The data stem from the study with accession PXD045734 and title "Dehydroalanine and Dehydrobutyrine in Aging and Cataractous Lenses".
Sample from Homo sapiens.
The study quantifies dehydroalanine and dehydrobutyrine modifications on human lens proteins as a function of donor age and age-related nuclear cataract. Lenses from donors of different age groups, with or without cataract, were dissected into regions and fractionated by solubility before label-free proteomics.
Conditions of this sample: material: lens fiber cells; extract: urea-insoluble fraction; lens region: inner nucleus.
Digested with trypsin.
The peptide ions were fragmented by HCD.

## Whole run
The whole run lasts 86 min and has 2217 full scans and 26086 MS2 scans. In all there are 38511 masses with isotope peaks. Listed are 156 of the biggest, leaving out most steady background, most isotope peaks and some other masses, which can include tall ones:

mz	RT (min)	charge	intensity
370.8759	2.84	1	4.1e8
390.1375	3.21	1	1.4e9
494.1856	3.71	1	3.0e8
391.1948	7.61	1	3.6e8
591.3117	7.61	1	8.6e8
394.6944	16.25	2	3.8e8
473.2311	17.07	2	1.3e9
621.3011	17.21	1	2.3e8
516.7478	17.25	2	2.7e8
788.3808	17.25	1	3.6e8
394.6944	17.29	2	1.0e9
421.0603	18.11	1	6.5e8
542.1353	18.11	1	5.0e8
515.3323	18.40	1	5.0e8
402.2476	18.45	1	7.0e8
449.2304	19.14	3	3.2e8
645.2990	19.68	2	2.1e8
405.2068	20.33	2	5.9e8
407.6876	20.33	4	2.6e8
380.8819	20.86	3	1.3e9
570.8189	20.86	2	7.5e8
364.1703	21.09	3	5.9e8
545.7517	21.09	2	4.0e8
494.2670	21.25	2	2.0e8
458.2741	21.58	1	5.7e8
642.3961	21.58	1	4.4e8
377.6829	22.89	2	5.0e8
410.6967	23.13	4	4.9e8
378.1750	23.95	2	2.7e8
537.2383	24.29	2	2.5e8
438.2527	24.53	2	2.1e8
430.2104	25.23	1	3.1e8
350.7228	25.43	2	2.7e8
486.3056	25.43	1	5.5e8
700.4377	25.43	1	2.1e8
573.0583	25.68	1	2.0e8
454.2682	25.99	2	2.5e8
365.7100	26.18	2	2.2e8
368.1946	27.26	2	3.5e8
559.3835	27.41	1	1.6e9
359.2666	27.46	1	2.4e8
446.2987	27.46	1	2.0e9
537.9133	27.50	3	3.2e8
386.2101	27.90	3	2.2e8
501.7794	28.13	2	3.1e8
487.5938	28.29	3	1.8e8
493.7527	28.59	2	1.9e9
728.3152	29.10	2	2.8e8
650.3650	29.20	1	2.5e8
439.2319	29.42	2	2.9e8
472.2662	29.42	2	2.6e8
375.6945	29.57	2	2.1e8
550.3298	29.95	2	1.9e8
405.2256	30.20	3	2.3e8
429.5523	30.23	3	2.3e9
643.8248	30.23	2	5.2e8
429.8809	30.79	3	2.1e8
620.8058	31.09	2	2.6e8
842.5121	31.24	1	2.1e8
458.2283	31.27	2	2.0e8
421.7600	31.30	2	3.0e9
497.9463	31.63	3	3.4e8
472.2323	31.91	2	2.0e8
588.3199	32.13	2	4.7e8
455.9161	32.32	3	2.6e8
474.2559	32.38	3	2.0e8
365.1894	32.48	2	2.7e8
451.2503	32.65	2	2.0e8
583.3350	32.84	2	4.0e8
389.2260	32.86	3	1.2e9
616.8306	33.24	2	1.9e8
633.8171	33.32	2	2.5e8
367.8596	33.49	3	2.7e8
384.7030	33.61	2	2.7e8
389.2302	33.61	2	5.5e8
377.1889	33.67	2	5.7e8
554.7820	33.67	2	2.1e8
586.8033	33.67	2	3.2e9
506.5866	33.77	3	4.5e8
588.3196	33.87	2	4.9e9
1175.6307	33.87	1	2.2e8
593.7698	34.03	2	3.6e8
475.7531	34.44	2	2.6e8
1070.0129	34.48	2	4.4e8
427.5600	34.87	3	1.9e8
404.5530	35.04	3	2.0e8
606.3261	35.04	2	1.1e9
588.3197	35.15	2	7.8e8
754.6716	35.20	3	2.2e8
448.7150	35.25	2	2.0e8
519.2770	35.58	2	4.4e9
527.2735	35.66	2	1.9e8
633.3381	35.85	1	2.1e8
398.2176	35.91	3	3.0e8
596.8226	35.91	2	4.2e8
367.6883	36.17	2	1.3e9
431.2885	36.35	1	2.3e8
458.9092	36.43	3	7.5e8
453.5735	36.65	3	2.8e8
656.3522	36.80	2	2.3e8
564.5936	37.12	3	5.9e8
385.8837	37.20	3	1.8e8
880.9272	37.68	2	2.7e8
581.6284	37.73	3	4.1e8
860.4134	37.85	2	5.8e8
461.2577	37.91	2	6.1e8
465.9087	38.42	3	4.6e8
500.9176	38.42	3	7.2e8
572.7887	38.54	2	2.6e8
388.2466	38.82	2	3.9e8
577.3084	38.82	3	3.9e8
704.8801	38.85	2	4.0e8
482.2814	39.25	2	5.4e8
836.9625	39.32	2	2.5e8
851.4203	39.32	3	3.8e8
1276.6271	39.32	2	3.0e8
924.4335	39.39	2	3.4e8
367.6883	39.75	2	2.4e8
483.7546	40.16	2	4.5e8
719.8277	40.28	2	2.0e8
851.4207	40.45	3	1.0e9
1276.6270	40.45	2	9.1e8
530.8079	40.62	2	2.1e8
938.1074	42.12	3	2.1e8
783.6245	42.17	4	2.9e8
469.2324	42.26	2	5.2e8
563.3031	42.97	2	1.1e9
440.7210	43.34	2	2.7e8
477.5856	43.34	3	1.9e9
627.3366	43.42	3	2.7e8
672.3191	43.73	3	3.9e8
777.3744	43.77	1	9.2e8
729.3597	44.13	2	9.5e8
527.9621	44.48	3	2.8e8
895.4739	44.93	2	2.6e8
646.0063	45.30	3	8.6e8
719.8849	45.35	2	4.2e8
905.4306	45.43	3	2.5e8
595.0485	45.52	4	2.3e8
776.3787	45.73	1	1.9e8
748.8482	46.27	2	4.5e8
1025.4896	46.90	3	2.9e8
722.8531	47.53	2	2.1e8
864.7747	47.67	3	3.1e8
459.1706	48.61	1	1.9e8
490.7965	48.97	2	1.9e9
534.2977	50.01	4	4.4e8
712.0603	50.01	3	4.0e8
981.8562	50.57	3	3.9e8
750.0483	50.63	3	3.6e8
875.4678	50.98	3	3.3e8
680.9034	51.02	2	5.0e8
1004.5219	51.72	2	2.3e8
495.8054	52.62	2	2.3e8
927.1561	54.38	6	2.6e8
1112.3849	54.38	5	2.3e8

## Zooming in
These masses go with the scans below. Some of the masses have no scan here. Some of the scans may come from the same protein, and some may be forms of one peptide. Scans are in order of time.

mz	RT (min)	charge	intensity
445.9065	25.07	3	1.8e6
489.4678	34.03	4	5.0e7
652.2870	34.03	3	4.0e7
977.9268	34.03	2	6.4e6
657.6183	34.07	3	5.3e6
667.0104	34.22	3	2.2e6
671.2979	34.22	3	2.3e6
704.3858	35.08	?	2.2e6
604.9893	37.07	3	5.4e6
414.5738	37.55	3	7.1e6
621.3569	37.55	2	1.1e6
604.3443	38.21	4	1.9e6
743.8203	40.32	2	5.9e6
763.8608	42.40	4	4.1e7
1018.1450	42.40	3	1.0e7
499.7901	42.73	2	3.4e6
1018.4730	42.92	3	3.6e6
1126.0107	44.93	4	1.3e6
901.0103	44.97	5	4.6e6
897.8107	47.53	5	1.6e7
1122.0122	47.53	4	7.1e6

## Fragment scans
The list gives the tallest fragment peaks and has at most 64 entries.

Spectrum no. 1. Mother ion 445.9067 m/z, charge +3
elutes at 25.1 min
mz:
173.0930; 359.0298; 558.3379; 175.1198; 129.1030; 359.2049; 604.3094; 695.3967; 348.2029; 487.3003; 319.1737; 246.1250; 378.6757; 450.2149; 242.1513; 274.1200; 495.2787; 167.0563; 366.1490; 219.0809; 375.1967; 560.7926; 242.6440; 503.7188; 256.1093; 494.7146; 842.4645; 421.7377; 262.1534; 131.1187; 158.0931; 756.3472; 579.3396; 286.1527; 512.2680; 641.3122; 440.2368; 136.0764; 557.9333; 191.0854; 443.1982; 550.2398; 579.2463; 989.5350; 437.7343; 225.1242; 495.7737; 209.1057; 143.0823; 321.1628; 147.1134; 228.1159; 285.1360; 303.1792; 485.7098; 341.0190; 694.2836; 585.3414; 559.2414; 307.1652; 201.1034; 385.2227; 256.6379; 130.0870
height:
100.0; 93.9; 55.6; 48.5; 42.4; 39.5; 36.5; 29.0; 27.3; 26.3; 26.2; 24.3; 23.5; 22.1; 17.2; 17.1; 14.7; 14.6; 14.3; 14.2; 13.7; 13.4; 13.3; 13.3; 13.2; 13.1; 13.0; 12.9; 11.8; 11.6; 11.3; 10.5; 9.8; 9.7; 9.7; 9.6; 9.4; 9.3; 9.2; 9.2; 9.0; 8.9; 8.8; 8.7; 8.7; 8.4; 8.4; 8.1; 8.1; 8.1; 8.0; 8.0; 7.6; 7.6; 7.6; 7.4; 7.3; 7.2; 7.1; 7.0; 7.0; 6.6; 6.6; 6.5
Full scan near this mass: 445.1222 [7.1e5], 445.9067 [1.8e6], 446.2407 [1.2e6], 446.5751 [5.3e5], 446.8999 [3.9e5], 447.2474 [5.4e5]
Putative IDs:
  KSMFFHAKPSR (near certain, 99%)
Protein: Thiamine transporter 2 (SLC19A3, Q9BZV2)
What each peak is: y1 175.1198, y2 262.1534, y3 359.2049, y4 487.3003, y5 558.3379, y6 695.3967, y6(2+) 348.2029, y7 842.4645, y7(2+) 421.7377, y8 989.5350, y9(2+) 560.7926, y10(2+) 604.3094, b5 641.3122, b5(2+) 321.1628, y1-NH3 158.0931, p-NH3(3+) 440.2368, int SMF 366.1490

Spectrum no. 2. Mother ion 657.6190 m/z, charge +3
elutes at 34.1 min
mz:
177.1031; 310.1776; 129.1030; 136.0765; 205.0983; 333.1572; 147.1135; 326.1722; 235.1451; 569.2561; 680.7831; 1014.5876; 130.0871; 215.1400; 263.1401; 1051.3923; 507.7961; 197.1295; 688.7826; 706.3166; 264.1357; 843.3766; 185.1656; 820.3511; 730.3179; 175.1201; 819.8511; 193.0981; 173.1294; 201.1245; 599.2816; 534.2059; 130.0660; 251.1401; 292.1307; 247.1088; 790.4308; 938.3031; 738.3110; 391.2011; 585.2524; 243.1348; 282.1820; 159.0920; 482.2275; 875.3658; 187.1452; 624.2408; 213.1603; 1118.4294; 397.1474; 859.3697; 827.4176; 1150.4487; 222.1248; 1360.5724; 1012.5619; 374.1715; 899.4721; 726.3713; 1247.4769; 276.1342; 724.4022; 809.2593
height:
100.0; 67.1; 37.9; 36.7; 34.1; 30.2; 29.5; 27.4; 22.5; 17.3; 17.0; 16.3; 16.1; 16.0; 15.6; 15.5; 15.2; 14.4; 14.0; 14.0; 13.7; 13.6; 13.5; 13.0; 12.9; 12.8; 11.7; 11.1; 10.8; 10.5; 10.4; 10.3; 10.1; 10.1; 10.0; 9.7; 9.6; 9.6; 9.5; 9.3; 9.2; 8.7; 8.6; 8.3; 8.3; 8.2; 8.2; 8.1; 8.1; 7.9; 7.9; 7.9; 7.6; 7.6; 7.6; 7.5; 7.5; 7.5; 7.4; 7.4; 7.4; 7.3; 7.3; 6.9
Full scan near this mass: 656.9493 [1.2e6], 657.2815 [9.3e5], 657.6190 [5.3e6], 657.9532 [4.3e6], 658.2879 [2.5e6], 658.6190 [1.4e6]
Putative IDs: unidentified

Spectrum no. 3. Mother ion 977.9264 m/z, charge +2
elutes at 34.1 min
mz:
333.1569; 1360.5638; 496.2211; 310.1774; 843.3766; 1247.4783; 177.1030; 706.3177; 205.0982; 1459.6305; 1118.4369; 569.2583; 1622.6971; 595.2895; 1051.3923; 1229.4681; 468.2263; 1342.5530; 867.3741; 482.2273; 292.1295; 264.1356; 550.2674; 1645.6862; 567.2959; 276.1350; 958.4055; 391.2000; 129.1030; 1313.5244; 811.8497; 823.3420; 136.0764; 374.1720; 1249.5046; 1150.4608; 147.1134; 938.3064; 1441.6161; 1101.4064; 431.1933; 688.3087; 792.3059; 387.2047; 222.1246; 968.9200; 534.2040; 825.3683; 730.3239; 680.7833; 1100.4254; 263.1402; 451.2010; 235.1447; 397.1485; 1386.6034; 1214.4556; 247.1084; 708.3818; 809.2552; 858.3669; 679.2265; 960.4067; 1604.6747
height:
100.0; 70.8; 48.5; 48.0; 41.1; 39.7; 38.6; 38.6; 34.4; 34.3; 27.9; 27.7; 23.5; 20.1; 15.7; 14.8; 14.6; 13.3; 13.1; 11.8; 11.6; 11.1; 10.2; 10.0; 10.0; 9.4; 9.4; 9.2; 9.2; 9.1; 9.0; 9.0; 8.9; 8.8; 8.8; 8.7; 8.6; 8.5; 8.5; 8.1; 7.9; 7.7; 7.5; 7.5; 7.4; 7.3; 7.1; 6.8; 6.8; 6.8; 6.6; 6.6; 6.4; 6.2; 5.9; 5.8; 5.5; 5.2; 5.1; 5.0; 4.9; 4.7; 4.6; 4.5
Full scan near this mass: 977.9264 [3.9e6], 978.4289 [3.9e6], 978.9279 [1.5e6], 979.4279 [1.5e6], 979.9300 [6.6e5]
Putative IDs:
  GFQYVLEC(+57.02)DHHSGDYK (near certain, 99%)
Protein: Beta-crystallin A4 (CRYBA4, P53673)
What each peak is: y1 147.1134, y2 310.1774, y4 482.2273, y5 569.2583, y6 706.3177, y7 843.3766, y8 958.4055, y9 1118.4369, y10 1247.4783, y11 1360.5638, y11(2+) 680.7833, y12 1459.6305, y12(2+) 730.3239, y13 1622.6971, y13(2+) 811.8497, b2 205.0982, b3 333.1569, b4 496.2211, b5 595.2895, b11 1386.6034, b14 1645.6862, b14(2+) 823.3420, y1-H2O 129.1030, y6-H2O 688.3087, y7-H2O 825.3683, y9-H2O 1100.4254, y9-NH3 1101.4064, y10-H2O 1229.4681, y11-H2O 1342.5530, y12-H2O 1441.6161, y13-H2O 1604.6747, y14-NH3(2+) 867.3741, a2 177.1030, a4 468.2263, a5 567.2959, p-H2O(2+) 968.9200, int YV-CO 235.1447, int YV 263.1402, int QY-CO 264.1356, int FQ 276.1350, int QY 292.1295, int QYV 391.2000, int HSGD 397.1485, immonium Y 136.0764

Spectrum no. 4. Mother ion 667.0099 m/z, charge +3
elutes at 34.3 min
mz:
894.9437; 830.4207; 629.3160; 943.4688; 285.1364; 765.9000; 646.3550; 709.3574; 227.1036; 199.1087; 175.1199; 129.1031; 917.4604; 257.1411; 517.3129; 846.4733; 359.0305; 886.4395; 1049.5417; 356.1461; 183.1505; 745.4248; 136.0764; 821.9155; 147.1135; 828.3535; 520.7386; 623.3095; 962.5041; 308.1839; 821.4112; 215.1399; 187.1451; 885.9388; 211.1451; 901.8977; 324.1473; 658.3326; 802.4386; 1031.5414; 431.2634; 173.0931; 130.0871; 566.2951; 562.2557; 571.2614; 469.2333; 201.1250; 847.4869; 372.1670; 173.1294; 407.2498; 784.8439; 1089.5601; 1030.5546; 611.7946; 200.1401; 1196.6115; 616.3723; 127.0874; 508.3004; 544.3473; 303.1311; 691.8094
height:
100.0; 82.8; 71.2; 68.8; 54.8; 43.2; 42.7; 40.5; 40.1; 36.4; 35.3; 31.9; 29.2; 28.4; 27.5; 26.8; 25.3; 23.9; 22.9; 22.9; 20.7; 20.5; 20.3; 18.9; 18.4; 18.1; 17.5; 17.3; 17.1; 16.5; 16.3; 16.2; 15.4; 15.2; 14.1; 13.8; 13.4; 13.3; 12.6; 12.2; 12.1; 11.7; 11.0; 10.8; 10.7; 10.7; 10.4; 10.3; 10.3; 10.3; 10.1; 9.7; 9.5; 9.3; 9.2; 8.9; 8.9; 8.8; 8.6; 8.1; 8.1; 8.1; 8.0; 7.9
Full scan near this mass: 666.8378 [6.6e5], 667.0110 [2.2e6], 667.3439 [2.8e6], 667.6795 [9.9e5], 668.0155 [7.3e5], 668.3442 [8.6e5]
Putative IDs:
  LPEELGRDQN(+0.98)TVETLQR (likely, 70%)
  LPEELGRDQ(+0.98)NTVETLQR (long shot, 25%)
Positional isomers that this scan does not fully resolve.
Protein: Spectrin beta chain, non-erythrocytic 1 (SPTBN1, Q01082)
What each peak is, taking the likeliest candidate: y1 175.1199, y4 517.3129, y5 646.3550, y6 745.4248, y7 846.4733, y9 1089.5601, y12(2+) 709.3574, y13(2+) 765.9000, y14(2+) 830.4207, y15(2+) 894.9437, y16(2+) 943.4688, y16(3+) 629.3160, b2 211.1451, b4 469.2333, y14-H2O(2+) 821.4112, y14-NH3(2+) 821.9155, y15-H2O(2+) 885.9388, a2 183.1505, int TV-CO 173.1294, int TL-CO 187.1451, int PE-CO 199.1087, int TV 201.1250, int TL 215.1399, int PE 227.1036, int PEE 356.1461, y15-H2O(2+) 13C 886.4395

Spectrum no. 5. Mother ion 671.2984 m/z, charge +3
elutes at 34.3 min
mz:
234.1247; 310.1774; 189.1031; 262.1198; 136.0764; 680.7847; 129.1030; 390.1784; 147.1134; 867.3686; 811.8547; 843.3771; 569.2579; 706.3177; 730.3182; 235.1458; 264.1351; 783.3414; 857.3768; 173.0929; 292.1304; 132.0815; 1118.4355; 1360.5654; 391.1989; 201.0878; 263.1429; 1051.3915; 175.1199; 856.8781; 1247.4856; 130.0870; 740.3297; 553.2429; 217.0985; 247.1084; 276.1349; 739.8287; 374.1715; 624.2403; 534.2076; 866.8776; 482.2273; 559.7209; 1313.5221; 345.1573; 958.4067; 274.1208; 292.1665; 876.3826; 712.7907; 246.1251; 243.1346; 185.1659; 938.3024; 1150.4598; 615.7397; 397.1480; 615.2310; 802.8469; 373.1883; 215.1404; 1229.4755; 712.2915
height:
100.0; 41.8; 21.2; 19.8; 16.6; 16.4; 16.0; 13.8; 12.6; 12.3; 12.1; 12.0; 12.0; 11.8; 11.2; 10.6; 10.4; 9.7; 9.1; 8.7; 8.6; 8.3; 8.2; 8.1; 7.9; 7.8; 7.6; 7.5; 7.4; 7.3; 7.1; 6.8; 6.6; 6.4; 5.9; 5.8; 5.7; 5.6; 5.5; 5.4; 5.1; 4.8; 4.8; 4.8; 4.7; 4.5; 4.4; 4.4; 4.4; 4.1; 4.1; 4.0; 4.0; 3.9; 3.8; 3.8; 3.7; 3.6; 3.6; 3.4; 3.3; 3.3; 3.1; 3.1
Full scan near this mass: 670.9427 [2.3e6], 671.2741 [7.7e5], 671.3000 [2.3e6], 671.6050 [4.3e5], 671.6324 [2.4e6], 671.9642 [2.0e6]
Putative IDs:
  (+57.02)-GFQYVLEC(+57.02)DHHSGDYK (long shot, 35%)
Protein: Beta-crystallin A4 (CRYBA4, P53673), if the peptide is right
What each peak is: y1 147.1134, y2 310.1774, y4 482.2273, y5 569.2579, y6 706.3177, y7 843.3771, y8 958.4067, y9 1118.4355, y9(2+) 559.7209, y10 1247.4856, y10(2+) 624.2403, y11 1360.5654, y11(2+) 680.7847, y12(2+) 730.3182, y13(2+) 811.8547, b2 262.1198, b3 390.1784, b4 553.2429, y1-H2O 129.1030, y1-NH3 130.0870, y2-H2O 292.1665, y10-H2O 1229.4755, y13-H2O(2+) 802.8469, y14-H2O(2+) 866.8776, y14-NH3(2+) 867.3686, a2 234.1247, int LE-CO 215.1404, int LE 243.1346, int QY-CO 264.1351, int FQ 276.1349, int QY 292.1304, int QYV 391.1989, int HSGD 397.1480, immonium Y 136.0764

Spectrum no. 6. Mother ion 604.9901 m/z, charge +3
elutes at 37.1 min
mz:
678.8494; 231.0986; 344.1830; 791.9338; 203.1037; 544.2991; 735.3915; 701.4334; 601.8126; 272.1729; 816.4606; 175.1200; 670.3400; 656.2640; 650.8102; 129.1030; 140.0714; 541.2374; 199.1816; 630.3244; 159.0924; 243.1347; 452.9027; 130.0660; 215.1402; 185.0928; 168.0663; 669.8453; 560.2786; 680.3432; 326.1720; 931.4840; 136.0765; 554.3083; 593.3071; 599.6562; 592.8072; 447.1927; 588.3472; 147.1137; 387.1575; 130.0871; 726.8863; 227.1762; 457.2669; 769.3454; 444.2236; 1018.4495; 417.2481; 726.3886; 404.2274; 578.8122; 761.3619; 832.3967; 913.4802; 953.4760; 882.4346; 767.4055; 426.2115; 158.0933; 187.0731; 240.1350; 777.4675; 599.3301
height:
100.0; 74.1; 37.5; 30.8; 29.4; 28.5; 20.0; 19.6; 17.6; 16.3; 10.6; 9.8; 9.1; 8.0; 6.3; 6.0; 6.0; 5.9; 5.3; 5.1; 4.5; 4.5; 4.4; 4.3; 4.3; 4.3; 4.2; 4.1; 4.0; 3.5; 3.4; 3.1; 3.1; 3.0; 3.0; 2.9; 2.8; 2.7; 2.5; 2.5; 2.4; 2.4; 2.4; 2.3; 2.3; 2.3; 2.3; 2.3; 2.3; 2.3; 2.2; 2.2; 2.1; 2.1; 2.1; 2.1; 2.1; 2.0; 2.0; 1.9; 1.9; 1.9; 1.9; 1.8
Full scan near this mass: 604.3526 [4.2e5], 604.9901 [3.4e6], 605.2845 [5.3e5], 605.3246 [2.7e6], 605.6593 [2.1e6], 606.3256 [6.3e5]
Putative IDs:
  TELLPGDRDN(+0.98)LAIQTR (near certain, 99%)
Protein: Insulin-like growth factor-binding protein 7 (IGFBP7, Q16270)
What each peak is: y1 175.1200, y3 404.2274, y5 588.3472, y6 701.4334, y7 816.4606, y8 931.4840, y9(2+) 544.2991, y10(2+) 601.8126, y11(2+) 630.3244, y12(2+) 678.8494, y13(2+) 735.3915, y14(2+) 791.9338, b2 231.0986, b3 344.1830, b4 457.2669, y1-NH3 158.0933, y8-H2O 913.4802, y10-H2O(2+) 592.8072, y12-H2O(2+) 669.8453, y12-NH3(2+) 670.3400, y13-H2O(2+) 726.3886, b3-H2O 326.1720, a2 203.1037, int LL-CO 199.1816, int EL-CO 215.1402, int LL 227.1762, int EL 243.1347, int PGDR 426.2115, int PGDRD 541.2374, int PGDRDN(+0.98) 656.2640, y10-H2O(2+) 13C 593.3071, y13-H2O(2+) 13C 726.8863

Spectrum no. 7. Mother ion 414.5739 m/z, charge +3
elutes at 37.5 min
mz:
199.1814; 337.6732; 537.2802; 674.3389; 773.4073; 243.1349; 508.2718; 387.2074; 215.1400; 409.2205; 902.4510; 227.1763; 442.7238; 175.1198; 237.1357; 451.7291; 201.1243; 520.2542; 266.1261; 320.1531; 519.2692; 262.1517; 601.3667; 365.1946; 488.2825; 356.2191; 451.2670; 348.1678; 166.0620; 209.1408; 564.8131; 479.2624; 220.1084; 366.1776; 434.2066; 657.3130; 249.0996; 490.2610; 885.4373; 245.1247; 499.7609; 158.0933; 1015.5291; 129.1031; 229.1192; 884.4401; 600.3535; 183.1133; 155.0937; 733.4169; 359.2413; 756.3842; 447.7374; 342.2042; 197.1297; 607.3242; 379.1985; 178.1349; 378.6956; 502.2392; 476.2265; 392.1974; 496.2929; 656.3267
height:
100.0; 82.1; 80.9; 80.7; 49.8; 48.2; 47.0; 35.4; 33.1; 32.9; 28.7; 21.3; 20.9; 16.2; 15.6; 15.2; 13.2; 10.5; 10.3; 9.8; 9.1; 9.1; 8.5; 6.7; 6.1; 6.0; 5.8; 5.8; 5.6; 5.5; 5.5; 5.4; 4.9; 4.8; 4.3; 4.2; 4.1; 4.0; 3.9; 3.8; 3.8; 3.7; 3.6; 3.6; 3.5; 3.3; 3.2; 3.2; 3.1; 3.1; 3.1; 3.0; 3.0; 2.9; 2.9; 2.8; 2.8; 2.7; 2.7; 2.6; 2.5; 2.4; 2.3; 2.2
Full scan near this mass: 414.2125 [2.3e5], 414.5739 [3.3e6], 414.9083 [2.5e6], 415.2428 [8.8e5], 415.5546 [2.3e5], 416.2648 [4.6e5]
Putative IDs:
  LILEVHQFSR (near certain, 99%)
Protein: Spectrin beta chain, non-erythrocytic 1 (SPTBN1, Q01082)
What each peak is: y1 175.1198, y2 262.1517, y3 409.2205, y4 537.2802, y5 674.3389, y5(2+) 337.6732, y6 773.4073, y6(2+) 387.2074, y7 902.4510, y7(2+) 451.7291, y8 1015.5291, y8(2+) 508.2718, y9(2+) 564.8131, b2 227.1763, y1-NH3 158.0933, y2-NH3 245.1247, y3-NH3 392.1974, y4-H2O 519.2692, y4-NH3 520.2542, y5-H2O 656.3267, y5-NH3 657.3130, y6-NH3 756.3842, y6-NH3(2+) 378.6956, y7-H2O 884.4401, y7-H2O(2+) 442.7238, y8-NH3(2+) 499.7609, a2 199.1814, int EV-CO 201.1243, int VH-CO 209.1408, int LE-CO 215.1400, int EV 229.1192, int VH 237.1357, int LE 243.1349, int HQ 266.1261, int LEV 342.2042, int EVH-H2O 348.1678, int ILE 356.2191, int VHQ 365.1946, int EVH 366.1776, int LEVH 479.2624

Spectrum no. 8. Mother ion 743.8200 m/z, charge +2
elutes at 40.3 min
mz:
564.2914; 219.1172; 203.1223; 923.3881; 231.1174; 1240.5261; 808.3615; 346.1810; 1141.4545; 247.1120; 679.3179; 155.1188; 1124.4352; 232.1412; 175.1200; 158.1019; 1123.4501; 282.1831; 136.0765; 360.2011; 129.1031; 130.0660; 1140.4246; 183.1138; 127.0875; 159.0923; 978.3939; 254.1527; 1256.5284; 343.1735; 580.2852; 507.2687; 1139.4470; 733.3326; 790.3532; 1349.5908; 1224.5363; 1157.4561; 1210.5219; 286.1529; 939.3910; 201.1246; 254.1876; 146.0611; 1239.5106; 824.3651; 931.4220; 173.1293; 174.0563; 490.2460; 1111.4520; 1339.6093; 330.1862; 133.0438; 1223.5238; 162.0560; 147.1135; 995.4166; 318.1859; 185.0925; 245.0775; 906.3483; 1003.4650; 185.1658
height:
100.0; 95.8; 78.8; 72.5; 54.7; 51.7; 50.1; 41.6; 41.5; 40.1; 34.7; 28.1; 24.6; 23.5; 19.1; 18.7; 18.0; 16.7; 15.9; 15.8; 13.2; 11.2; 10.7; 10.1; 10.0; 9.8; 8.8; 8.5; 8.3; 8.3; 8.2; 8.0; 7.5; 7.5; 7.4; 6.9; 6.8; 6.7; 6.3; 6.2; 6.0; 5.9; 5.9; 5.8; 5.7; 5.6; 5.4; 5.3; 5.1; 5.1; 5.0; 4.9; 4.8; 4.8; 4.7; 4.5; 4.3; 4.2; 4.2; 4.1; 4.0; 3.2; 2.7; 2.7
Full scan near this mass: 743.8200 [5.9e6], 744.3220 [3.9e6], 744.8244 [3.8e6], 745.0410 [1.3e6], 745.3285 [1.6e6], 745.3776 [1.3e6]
Putative IDs:
  M(+15.99)VVW(+31.99)DEDGFQGR (very likely, 90%)
Protein: Beta-crystallin A4 (CRYBA4, P53673)
What each peak is: y1 175.1200, y2 232.1412, y3 360.2011, y4 507.2687, y5 564.2914, y6 679.3179, y7 808.3615, y8 923.3881, y9 1141.4545, y10 1240.5261, b2 247.1120, b3 346.1810, y3-NH3 343.1735, y4-NH3 490.2460, y7-H2O 790.3532, y9-H2O 1123.4501, y9-NH3 1124.4352, b2-CH4SO 183.1138, b3-CH4SO 282.1831, a2 219.1172, a3 318.1859, int DE 245.0775, immonium W 159.0923

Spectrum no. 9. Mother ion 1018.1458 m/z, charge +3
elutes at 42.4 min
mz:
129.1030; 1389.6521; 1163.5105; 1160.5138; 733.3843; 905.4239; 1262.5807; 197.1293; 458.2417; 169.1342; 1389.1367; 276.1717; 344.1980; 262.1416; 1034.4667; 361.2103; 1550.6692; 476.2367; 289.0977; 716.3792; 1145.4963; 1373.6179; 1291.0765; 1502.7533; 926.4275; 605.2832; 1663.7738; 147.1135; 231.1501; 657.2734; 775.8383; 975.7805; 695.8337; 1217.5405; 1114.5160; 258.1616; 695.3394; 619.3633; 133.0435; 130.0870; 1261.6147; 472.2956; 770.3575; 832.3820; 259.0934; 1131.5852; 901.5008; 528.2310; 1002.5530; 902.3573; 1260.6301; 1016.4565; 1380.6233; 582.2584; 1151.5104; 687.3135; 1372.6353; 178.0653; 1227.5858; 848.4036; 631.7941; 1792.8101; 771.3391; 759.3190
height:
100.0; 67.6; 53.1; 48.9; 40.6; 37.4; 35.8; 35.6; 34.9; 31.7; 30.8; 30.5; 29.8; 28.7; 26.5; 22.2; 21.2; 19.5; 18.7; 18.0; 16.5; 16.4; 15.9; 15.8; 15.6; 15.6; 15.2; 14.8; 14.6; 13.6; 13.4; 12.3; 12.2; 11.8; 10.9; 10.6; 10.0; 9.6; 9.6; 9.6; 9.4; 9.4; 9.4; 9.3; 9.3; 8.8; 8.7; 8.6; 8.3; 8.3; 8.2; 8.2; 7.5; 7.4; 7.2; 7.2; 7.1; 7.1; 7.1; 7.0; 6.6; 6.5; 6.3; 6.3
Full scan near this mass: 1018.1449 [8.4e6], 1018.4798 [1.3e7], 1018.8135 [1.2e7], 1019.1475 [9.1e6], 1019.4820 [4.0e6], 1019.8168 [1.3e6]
Putative IDs:
  KFPVFNPATEEELC(+57.02)QVEEGDKEDVDK (near certain, 99%)
Protein: Aldehyde dehydrogenase 1A1 (ALDH1A1, P00352)
What each peak is: y1 147.1135, y2 262.1416, y3 361.2103, y4 476.2367, y5 605.2832, y6 733.3843, y7 848.4036, y8 905.4239, y9 1034.4667, y10 1163.5105, y10(2+) 582.2584, y11 1262.5807, y11(2+) 631.7941, y12(2+) 695.8337, y13 1550.6692, y13(2+) 775.8383, y14 1663.7738, y14(2+) 832.3820, y15 1792.8101, y21(2+) 1217.5405, y22(2+) 1291.0765, y24(2+) 1389.1367, y24(3+) 926.4275, b2 276.1717, b4 472.2956, b5 619.3633, b8 901.5008, b9 1002.5530, b10 1131.5852, b11 1260.6301, b12(2+) 695.3394, b13 1502.7533, y1-H2O 129.1030, y1-NH3 130.0870, y9-H2O 1016.4565, y10-H2O 1145.4963, y12-NH3 1373.6179, y12-NH3(2+) 687.3135, y24-NH3(2+) 1380.6233, b2-H2O 258.1616, b6-NH3 716.3792, b12-NH3 1372.6353, b20-H2O(2+) 1151.5104, int PV-CO 169.1342, int PV 197.1293, int EE 259.0934, int C(+57.02)Q 289.0977, int FPV 344.1980, int PVFN 458.2417, int PATEE 528.2310, int PATEEE 657.2734, immonium C(cam) 133.0435

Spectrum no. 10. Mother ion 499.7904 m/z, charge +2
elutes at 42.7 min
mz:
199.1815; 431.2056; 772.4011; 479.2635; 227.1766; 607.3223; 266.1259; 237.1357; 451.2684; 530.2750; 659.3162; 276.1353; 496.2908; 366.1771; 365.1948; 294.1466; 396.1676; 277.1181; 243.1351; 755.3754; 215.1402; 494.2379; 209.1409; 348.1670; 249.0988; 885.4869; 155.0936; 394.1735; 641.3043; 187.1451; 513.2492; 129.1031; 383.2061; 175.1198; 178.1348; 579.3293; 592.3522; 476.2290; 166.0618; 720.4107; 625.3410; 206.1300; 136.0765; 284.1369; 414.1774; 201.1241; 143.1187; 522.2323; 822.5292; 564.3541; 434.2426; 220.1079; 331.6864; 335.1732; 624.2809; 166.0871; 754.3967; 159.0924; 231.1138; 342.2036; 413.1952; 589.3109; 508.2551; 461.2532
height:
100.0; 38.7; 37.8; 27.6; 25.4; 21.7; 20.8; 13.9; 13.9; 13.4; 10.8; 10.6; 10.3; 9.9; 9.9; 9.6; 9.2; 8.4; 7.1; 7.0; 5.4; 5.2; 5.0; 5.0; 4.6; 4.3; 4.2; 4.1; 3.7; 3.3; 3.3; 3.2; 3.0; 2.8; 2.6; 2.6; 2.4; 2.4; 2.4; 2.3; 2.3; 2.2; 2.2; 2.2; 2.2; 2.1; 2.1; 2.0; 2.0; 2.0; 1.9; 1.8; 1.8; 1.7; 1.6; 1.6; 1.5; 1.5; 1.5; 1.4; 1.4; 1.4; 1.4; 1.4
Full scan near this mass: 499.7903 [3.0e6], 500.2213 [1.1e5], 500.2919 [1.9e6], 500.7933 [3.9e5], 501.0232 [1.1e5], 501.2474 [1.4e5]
Compared with scan 7, the neutral mass is about 243.13 Da lighter. The peaks in common include scan 7's b2. Shifted by that mass: scan 7's y3 to 166.0871 (y1 here), y4 to 294.1466 (y2 here), y5 to 431.2056 (y3 here), y6 to 530.2750 (y4 here), y7 to 659.3162 (y5 here).
Putative IDs:
  LILEVHQF (near certain, 99%)
Protein: Spectrin beta chain, non-erythrocytic 1 (SPTBN1, Q01082)
What each peak is: y1 166.0871, y2 294.1466, y3 431.2056, y4 530.2750, y5 659.3162, y6 772.4011, y7 885.4869, b2 227.1766, y2-H2O 276.1353, y2-NH3 277.1181, y3-H2O 413.1952, y3-NH3 414.1774, y4-NH3 513.2492, y5-H2O 641.3043, y6-H2O 754.3967, y6-NH3 755.3754, y7-H2O(2+) 434.2426, a2 199.1815, int VH-CO 209.1409, int LE-CO 215.1402, int VH 237.1357, int LE 243.1351, int HQ 266.1259, int LEV 342.2036, int EVH-H2O 348.1670, int VHQ 365.1948, int EVH 366.1771, int LEVH 479.2635, int EVHQ 494.2379

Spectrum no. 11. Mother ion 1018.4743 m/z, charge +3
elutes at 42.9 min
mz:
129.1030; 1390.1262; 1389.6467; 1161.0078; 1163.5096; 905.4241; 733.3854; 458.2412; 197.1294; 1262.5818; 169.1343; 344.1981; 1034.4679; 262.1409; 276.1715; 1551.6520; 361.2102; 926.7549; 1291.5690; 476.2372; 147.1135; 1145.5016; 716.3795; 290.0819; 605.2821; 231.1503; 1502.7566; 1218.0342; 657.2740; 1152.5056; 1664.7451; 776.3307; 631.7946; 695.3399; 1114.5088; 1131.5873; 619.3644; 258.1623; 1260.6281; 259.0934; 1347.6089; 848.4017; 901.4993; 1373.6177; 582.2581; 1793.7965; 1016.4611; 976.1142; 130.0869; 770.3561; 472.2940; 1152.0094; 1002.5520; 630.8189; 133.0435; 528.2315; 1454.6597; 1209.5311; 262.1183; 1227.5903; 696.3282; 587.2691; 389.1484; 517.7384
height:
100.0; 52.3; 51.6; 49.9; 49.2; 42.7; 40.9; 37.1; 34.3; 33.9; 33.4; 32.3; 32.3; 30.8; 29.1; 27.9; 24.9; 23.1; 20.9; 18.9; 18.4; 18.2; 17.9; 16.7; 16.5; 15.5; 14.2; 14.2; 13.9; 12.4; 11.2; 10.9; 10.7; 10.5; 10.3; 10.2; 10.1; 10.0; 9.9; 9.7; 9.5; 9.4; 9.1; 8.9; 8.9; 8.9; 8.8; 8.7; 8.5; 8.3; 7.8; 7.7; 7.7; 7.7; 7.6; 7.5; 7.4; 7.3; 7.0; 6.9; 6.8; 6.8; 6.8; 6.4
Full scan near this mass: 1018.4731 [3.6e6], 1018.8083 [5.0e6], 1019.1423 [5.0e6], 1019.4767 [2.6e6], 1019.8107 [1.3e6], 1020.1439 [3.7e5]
Against scan 9, this peptide measures about 0.99 Da heavier. The peaks in common include scan 9's y5, y7, y8, y9, y10, y10(2+), y11 and y11(2+). Moved by the same mass, divided by the ion's charge: that scan's y13 to 1551.6520, y13(2+) to 776.3307, y14 to 1664.7451, y15 to 1793.7965, y21(2+) to 1218.0342.
Putative IDs:
  KFPVFNPATEEELC(+57.02)Q(+0.98)VEEGDKEDVDK (near certain, 99%)
Protein: Aldehyde dehydrogenase 1A1 (ALDH1A1, P00352)
What each peak is: y1 147.1135, y2 262.1409, y3 361.2102, y4 476.2372, y5 605.2821, y7 848.4017, y8 905.4241, y9 1034.4679, y9(2+) 517.7384, y10 1163.5096, y10(2+) 582.2581, y11 1262.5818, y11(2+) 631.7946, y13 1551.6520, y13(2+) 776.3307, y14 1664.7451, y15 1793.7965, y21(2+) 1218.0342, y22(2+) 1291.5690, y24(3+) 926.7549, b2 276.1715, b4 472.2940, b5 619.3644, b8 901.4993, b9 1002.5520, b10 1131.5873, b11 1260.6281, b11(2+) 630.8189, b12(2+) 695.3399, b13 1502.7566, y1-H2O 129.1030, y1-NH3 130.0869, y5-H2O 587.2691, y9-H2O 1016.4611, y10-H2O 1145.5016, y12-H2O 1373.6177, y25-NH3(2+) 1454.6597, b2-H2O 258.1623, b6-NH3 716.3795, b20-H2O(2+) 1152.0094, b20-NH3(2+) 1152.5056, int PV-CO 169.1343, int PV 197.1294, int EE 259.0934, int FN 262.1183, int C(+57.02)Q(+0.98) 290.0819, int FPV 344.1981, int C(+57.02)Q(+0.98)V 389.1484, int PVFN 458.2412, int PATEE 528.2315, int PATEEE 657.2740, immonium C(cam) 133.0435

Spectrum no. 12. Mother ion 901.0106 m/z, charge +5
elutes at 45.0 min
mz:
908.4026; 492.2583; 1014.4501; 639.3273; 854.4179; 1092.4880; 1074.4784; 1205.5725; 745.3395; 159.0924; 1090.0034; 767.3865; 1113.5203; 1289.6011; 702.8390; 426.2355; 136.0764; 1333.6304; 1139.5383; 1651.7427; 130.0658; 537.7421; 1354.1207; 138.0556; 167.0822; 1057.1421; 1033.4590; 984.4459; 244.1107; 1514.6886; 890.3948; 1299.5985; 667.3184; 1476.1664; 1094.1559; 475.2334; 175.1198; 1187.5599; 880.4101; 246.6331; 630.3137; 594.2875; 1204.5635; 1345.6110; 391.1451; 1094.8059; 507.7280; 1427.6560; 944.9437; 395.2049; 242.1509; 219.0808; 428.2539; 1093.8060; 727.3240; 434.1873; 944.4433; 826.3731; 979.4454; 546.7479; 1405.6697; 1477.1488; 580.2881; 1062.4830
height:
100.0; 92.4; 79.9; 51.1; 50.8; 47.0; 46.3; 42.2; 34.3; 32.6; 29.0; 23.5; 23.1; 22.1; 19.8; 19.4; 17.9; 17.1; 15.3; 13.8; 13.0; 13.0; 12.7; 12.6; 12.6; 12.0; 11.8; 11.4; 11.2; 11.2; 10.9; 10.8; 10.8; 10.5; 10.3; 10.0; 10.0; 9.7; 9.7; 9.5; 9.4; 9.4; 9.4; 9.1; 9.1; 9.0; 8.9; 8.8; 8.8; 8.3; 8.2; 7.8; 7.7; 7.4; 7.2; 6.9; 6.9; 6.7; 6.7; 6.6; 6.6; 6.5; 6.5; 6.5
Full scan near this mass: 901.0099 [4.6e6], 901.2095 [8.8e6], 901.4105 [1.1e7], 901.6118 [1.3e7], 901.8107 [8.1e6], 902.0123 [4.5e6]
Putative IDs:
  KGELSDDYPSLQAM(+15.99)GWEGNEVGSFHVHSGAWVC(+57.02)SQFPGYR (near certain, 98%)
Protein: Beta-crystallin A4 (CRYBA4, P53673)
What each peak is: y1 175.1198, y3 395.2049, y4 492.2583, y4(2+) 246.6331, y5 639.3273, y6 767.3865, y7 854.4179, y8 1014.4501, y8(2+) 507.7280, y9 1113.5203, y10 1299.5985, y12 1427.6560, y13 1514.6886, y14 1651.7427, y14(2+) 826.3731, y16(2+) 944.4433, y19(2+) 1090.0034, y20(2+) 1139.5383, y23(2+) 1289.6011, y24(2+) 1354.1207, b4 428.2539, b6 630.3137, b7 745.3395, b8 908.4026, b10 1092.4880, b10(2+) 546.7479, b11 1205.5725, b12 1333.6304, b12(2+) 667.3184, b13(2+) 702.8390, y4-NH3 475.2334, y24-NH3(2+) 1345.6110, b7-H2O 727.3240, b8-H2O 890.3948, b10-H2O 1074.4784, b10-H2O(2+) 537.7421, b11-H2O 1187.5599, b11-H2O(2+) 594.2875, a8 880.4101, int AM(+15.99) 219.0808, int LQ 242.1509, int GW 244.1107, int M(+15.99)GW 391.1451, int PSLQ 426.2355, immonium Y 136.0764, immonium W 159.0924, y16(2+) 13C 944.9437

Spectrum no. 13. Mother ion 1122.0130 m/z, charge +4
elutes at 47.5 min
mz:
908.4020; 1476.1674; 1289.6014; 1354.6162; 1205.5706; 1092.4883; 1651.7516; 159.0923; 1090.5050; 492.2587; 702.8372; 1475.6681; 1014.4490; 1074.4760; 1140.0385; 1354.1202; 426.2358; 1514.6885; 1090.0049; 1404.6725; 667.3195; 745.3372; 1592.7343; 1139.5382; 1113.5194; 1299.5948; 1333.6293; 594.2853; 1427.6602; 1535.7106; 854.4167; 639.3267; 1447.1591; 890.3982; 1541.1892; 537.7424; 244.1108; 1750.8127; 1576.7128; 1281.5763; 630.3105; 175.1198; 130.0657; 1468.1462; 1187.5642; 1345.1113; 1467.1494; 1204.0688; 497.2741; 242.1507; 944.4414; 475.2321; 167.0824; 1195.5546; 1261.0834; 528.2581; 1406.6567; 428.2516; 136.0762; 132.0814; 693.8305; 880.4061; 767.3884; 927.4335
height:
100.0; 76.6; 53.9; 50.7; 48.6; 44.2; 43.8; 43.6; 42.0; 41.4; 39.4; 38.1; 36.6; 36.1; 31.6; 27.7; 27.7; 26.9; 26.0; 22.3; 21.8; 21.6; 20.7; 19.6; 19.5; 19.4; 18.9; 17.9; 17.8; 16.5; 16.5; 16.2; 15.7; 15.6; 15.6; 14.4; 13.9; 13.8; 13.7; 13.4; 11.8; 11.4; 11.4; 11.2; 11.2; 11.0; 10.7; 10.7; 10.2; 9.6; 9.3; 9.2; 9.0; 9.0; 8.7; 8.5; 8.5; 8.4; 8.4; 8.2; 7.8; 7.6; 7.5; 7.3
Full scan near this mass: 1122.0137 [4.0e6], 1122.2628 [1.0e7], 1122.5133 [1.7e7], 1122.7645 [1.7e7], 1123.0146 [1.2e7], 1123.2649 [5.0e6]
Relative to scan 12, this peptide measures about 15.99 Da lighter. The peaks in common include scan 12's y12, y13, y14, y16(2+), y19(2+), y20(2+), y23(2+) and y24(2+).
Putative IDs:
  KGELSDDYPSLQAMGWEGNEVGSFHVHSGAWVC(+57.02)SQFPGYR (near certain, 99%)
Protein: Beta-crystallin A4 (CRYBA4, P53673)
What each peak is: y1 175.1198, y4 492.2587, y5 639.3267, y6 767.3884, y7 854.4167, y8 1014.4490, y9 1113.5194, y10 1299.5948, y12 1427.6602, y13 1514.6885, y14 1651.7516, y15 1750.8127, y16(2+) 944.4414, y19(2+) 1090.0049, y20(2+) 1139.5382, y21(2+) 1204.0688, y22(2+) 1261.0834, y23(2+) 1289.6014, y24(2+) 1354.1202, y25(2+) 1447.1591, y26(2+) 1475.6681, y27(2+) 1541.1892, y28(2+) 1576.7128, b4 428.2516, b6 630.3105, b7 745.3372, b8 908.4020, b10 1092.4883, b11 1205.5706, b12 1333.6293, b12(2+) 667.3195, b13 1404.6725, b13(2+) 702.8372, b14 1535.7106, b15 1592.7343, y4-NH3 475.2321, y10-H2O 1281.5763, y21-NH3(2+) 1195.5546, y24-H2O(2+) 1345.1113, y26-NH3(2+) 1467.1494, b5-H2O 497.2741, b8-H2O 890.3982, b10-H2O 1074.4760, b10-H2O(2+) 537.7424, b11-H2O 1187.5642, b11-H2O(2+) 594.2853, b13-H2O(2+) 693.8305, a8 880.4061, int LQ 242.1507, int GW 244.1108, int PSLQ 426.2358, immonium Y 136.0762, immonium W 159.0923, y19(2+) 13C 1090.5050, y20(2+) 13C 1140.0385, y24(2+) 13C 1354.6162, y26(2+) 13C 1476.1674

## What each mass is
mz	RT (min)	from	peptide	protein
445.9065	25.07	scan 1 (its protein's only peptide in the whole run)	KSMFFHAKPSR	SLC19A3 (rests on one peptide)
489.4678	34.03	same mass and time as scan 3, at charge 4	GFQYVLEC(+57.02)DHHSGDYK	CRYBA4
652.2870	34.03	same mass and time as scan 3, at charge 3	GFQYVLEC(+57.02)DHHSGDYK	CRYBA4
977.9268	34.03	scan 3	GFQYVLEC(+57.02)DHHSGDYK	CRYBA4
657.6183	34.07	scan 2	unknown	-
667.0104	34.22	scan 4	LPEELGRDQN(+0.98)TVETLQR (site uncertain)	SPTBN1
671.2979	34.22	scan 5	(+57.02)-GFQYVLEC(+57.02)DHHSGDYK (only a guess)	CRYBA4, if the peptide is right
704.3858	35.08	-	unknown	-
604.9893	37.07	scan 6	TELLPGDRDN(+0.98)LAIQTR	IGFBP7
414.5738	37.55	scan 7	LILEVHQFSR	SPTBN1
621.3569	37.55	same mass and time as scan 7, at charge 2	LILEVHQFSR	SPTBN1
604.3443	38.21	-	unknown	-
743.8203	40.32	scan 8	M(+15.99)VVW(+31.99)DEDGFQGR	CRYBA4
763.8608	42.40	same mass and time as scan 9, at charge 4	KFPVFNPATEEELC(+57.02)QVEEGDKEDVDK	ALDH1A1
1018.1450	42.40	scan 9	KFPVFNPATEEELC(+57.02)QVEEGDKEDVDK	ALDH1A1
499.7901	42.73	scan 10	LILEVHQF	SPTBN1
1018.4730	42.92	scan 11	KFPVFNPATEEELC(+57.02)Q(+0.98)VEEGDKEDVDK	ALDH1A1
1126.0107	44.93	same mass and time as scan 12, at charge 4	KGELSDDYPSLQAM(+15.99)GWEGNEVGSFHVHSGAWVC(+57.02)SQFPGYR	CRYBA4
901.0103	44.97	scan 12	KGELSDDYPSLQAM(+15.99)GWEGNEVGSFHVHSGAWVC(+57.02)SQFPGYR	CRYBA4
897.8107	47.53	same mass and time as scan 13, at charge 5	KGELSDDYPSLQAMGWEGNEVGSFHVHSGAWVC(+57.02)SQFPGYR	CRYBA4
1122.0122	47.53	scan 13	KGELSDDYPSLQAMGWEGNEVGSFHVHSGAWVC(+57.02)SQFPGYR	CRYBA4

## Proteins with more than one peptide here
- Scans 3, 8, 12 and 13: 3 peptides of Beta-crystallin A4 (CRYBA4, P53673). These scans cover residues 14-25 and 119-174 of its 196 residues. Scan 5 may belong here too.
- Scans 4, 7 and 10: 3 peptides of Spectrin beta chain, non-erythrocytic 1 (SPTBN1, Q01082). These scans cover residues 1828-1844 and 2015-2024 of its 2364 residues.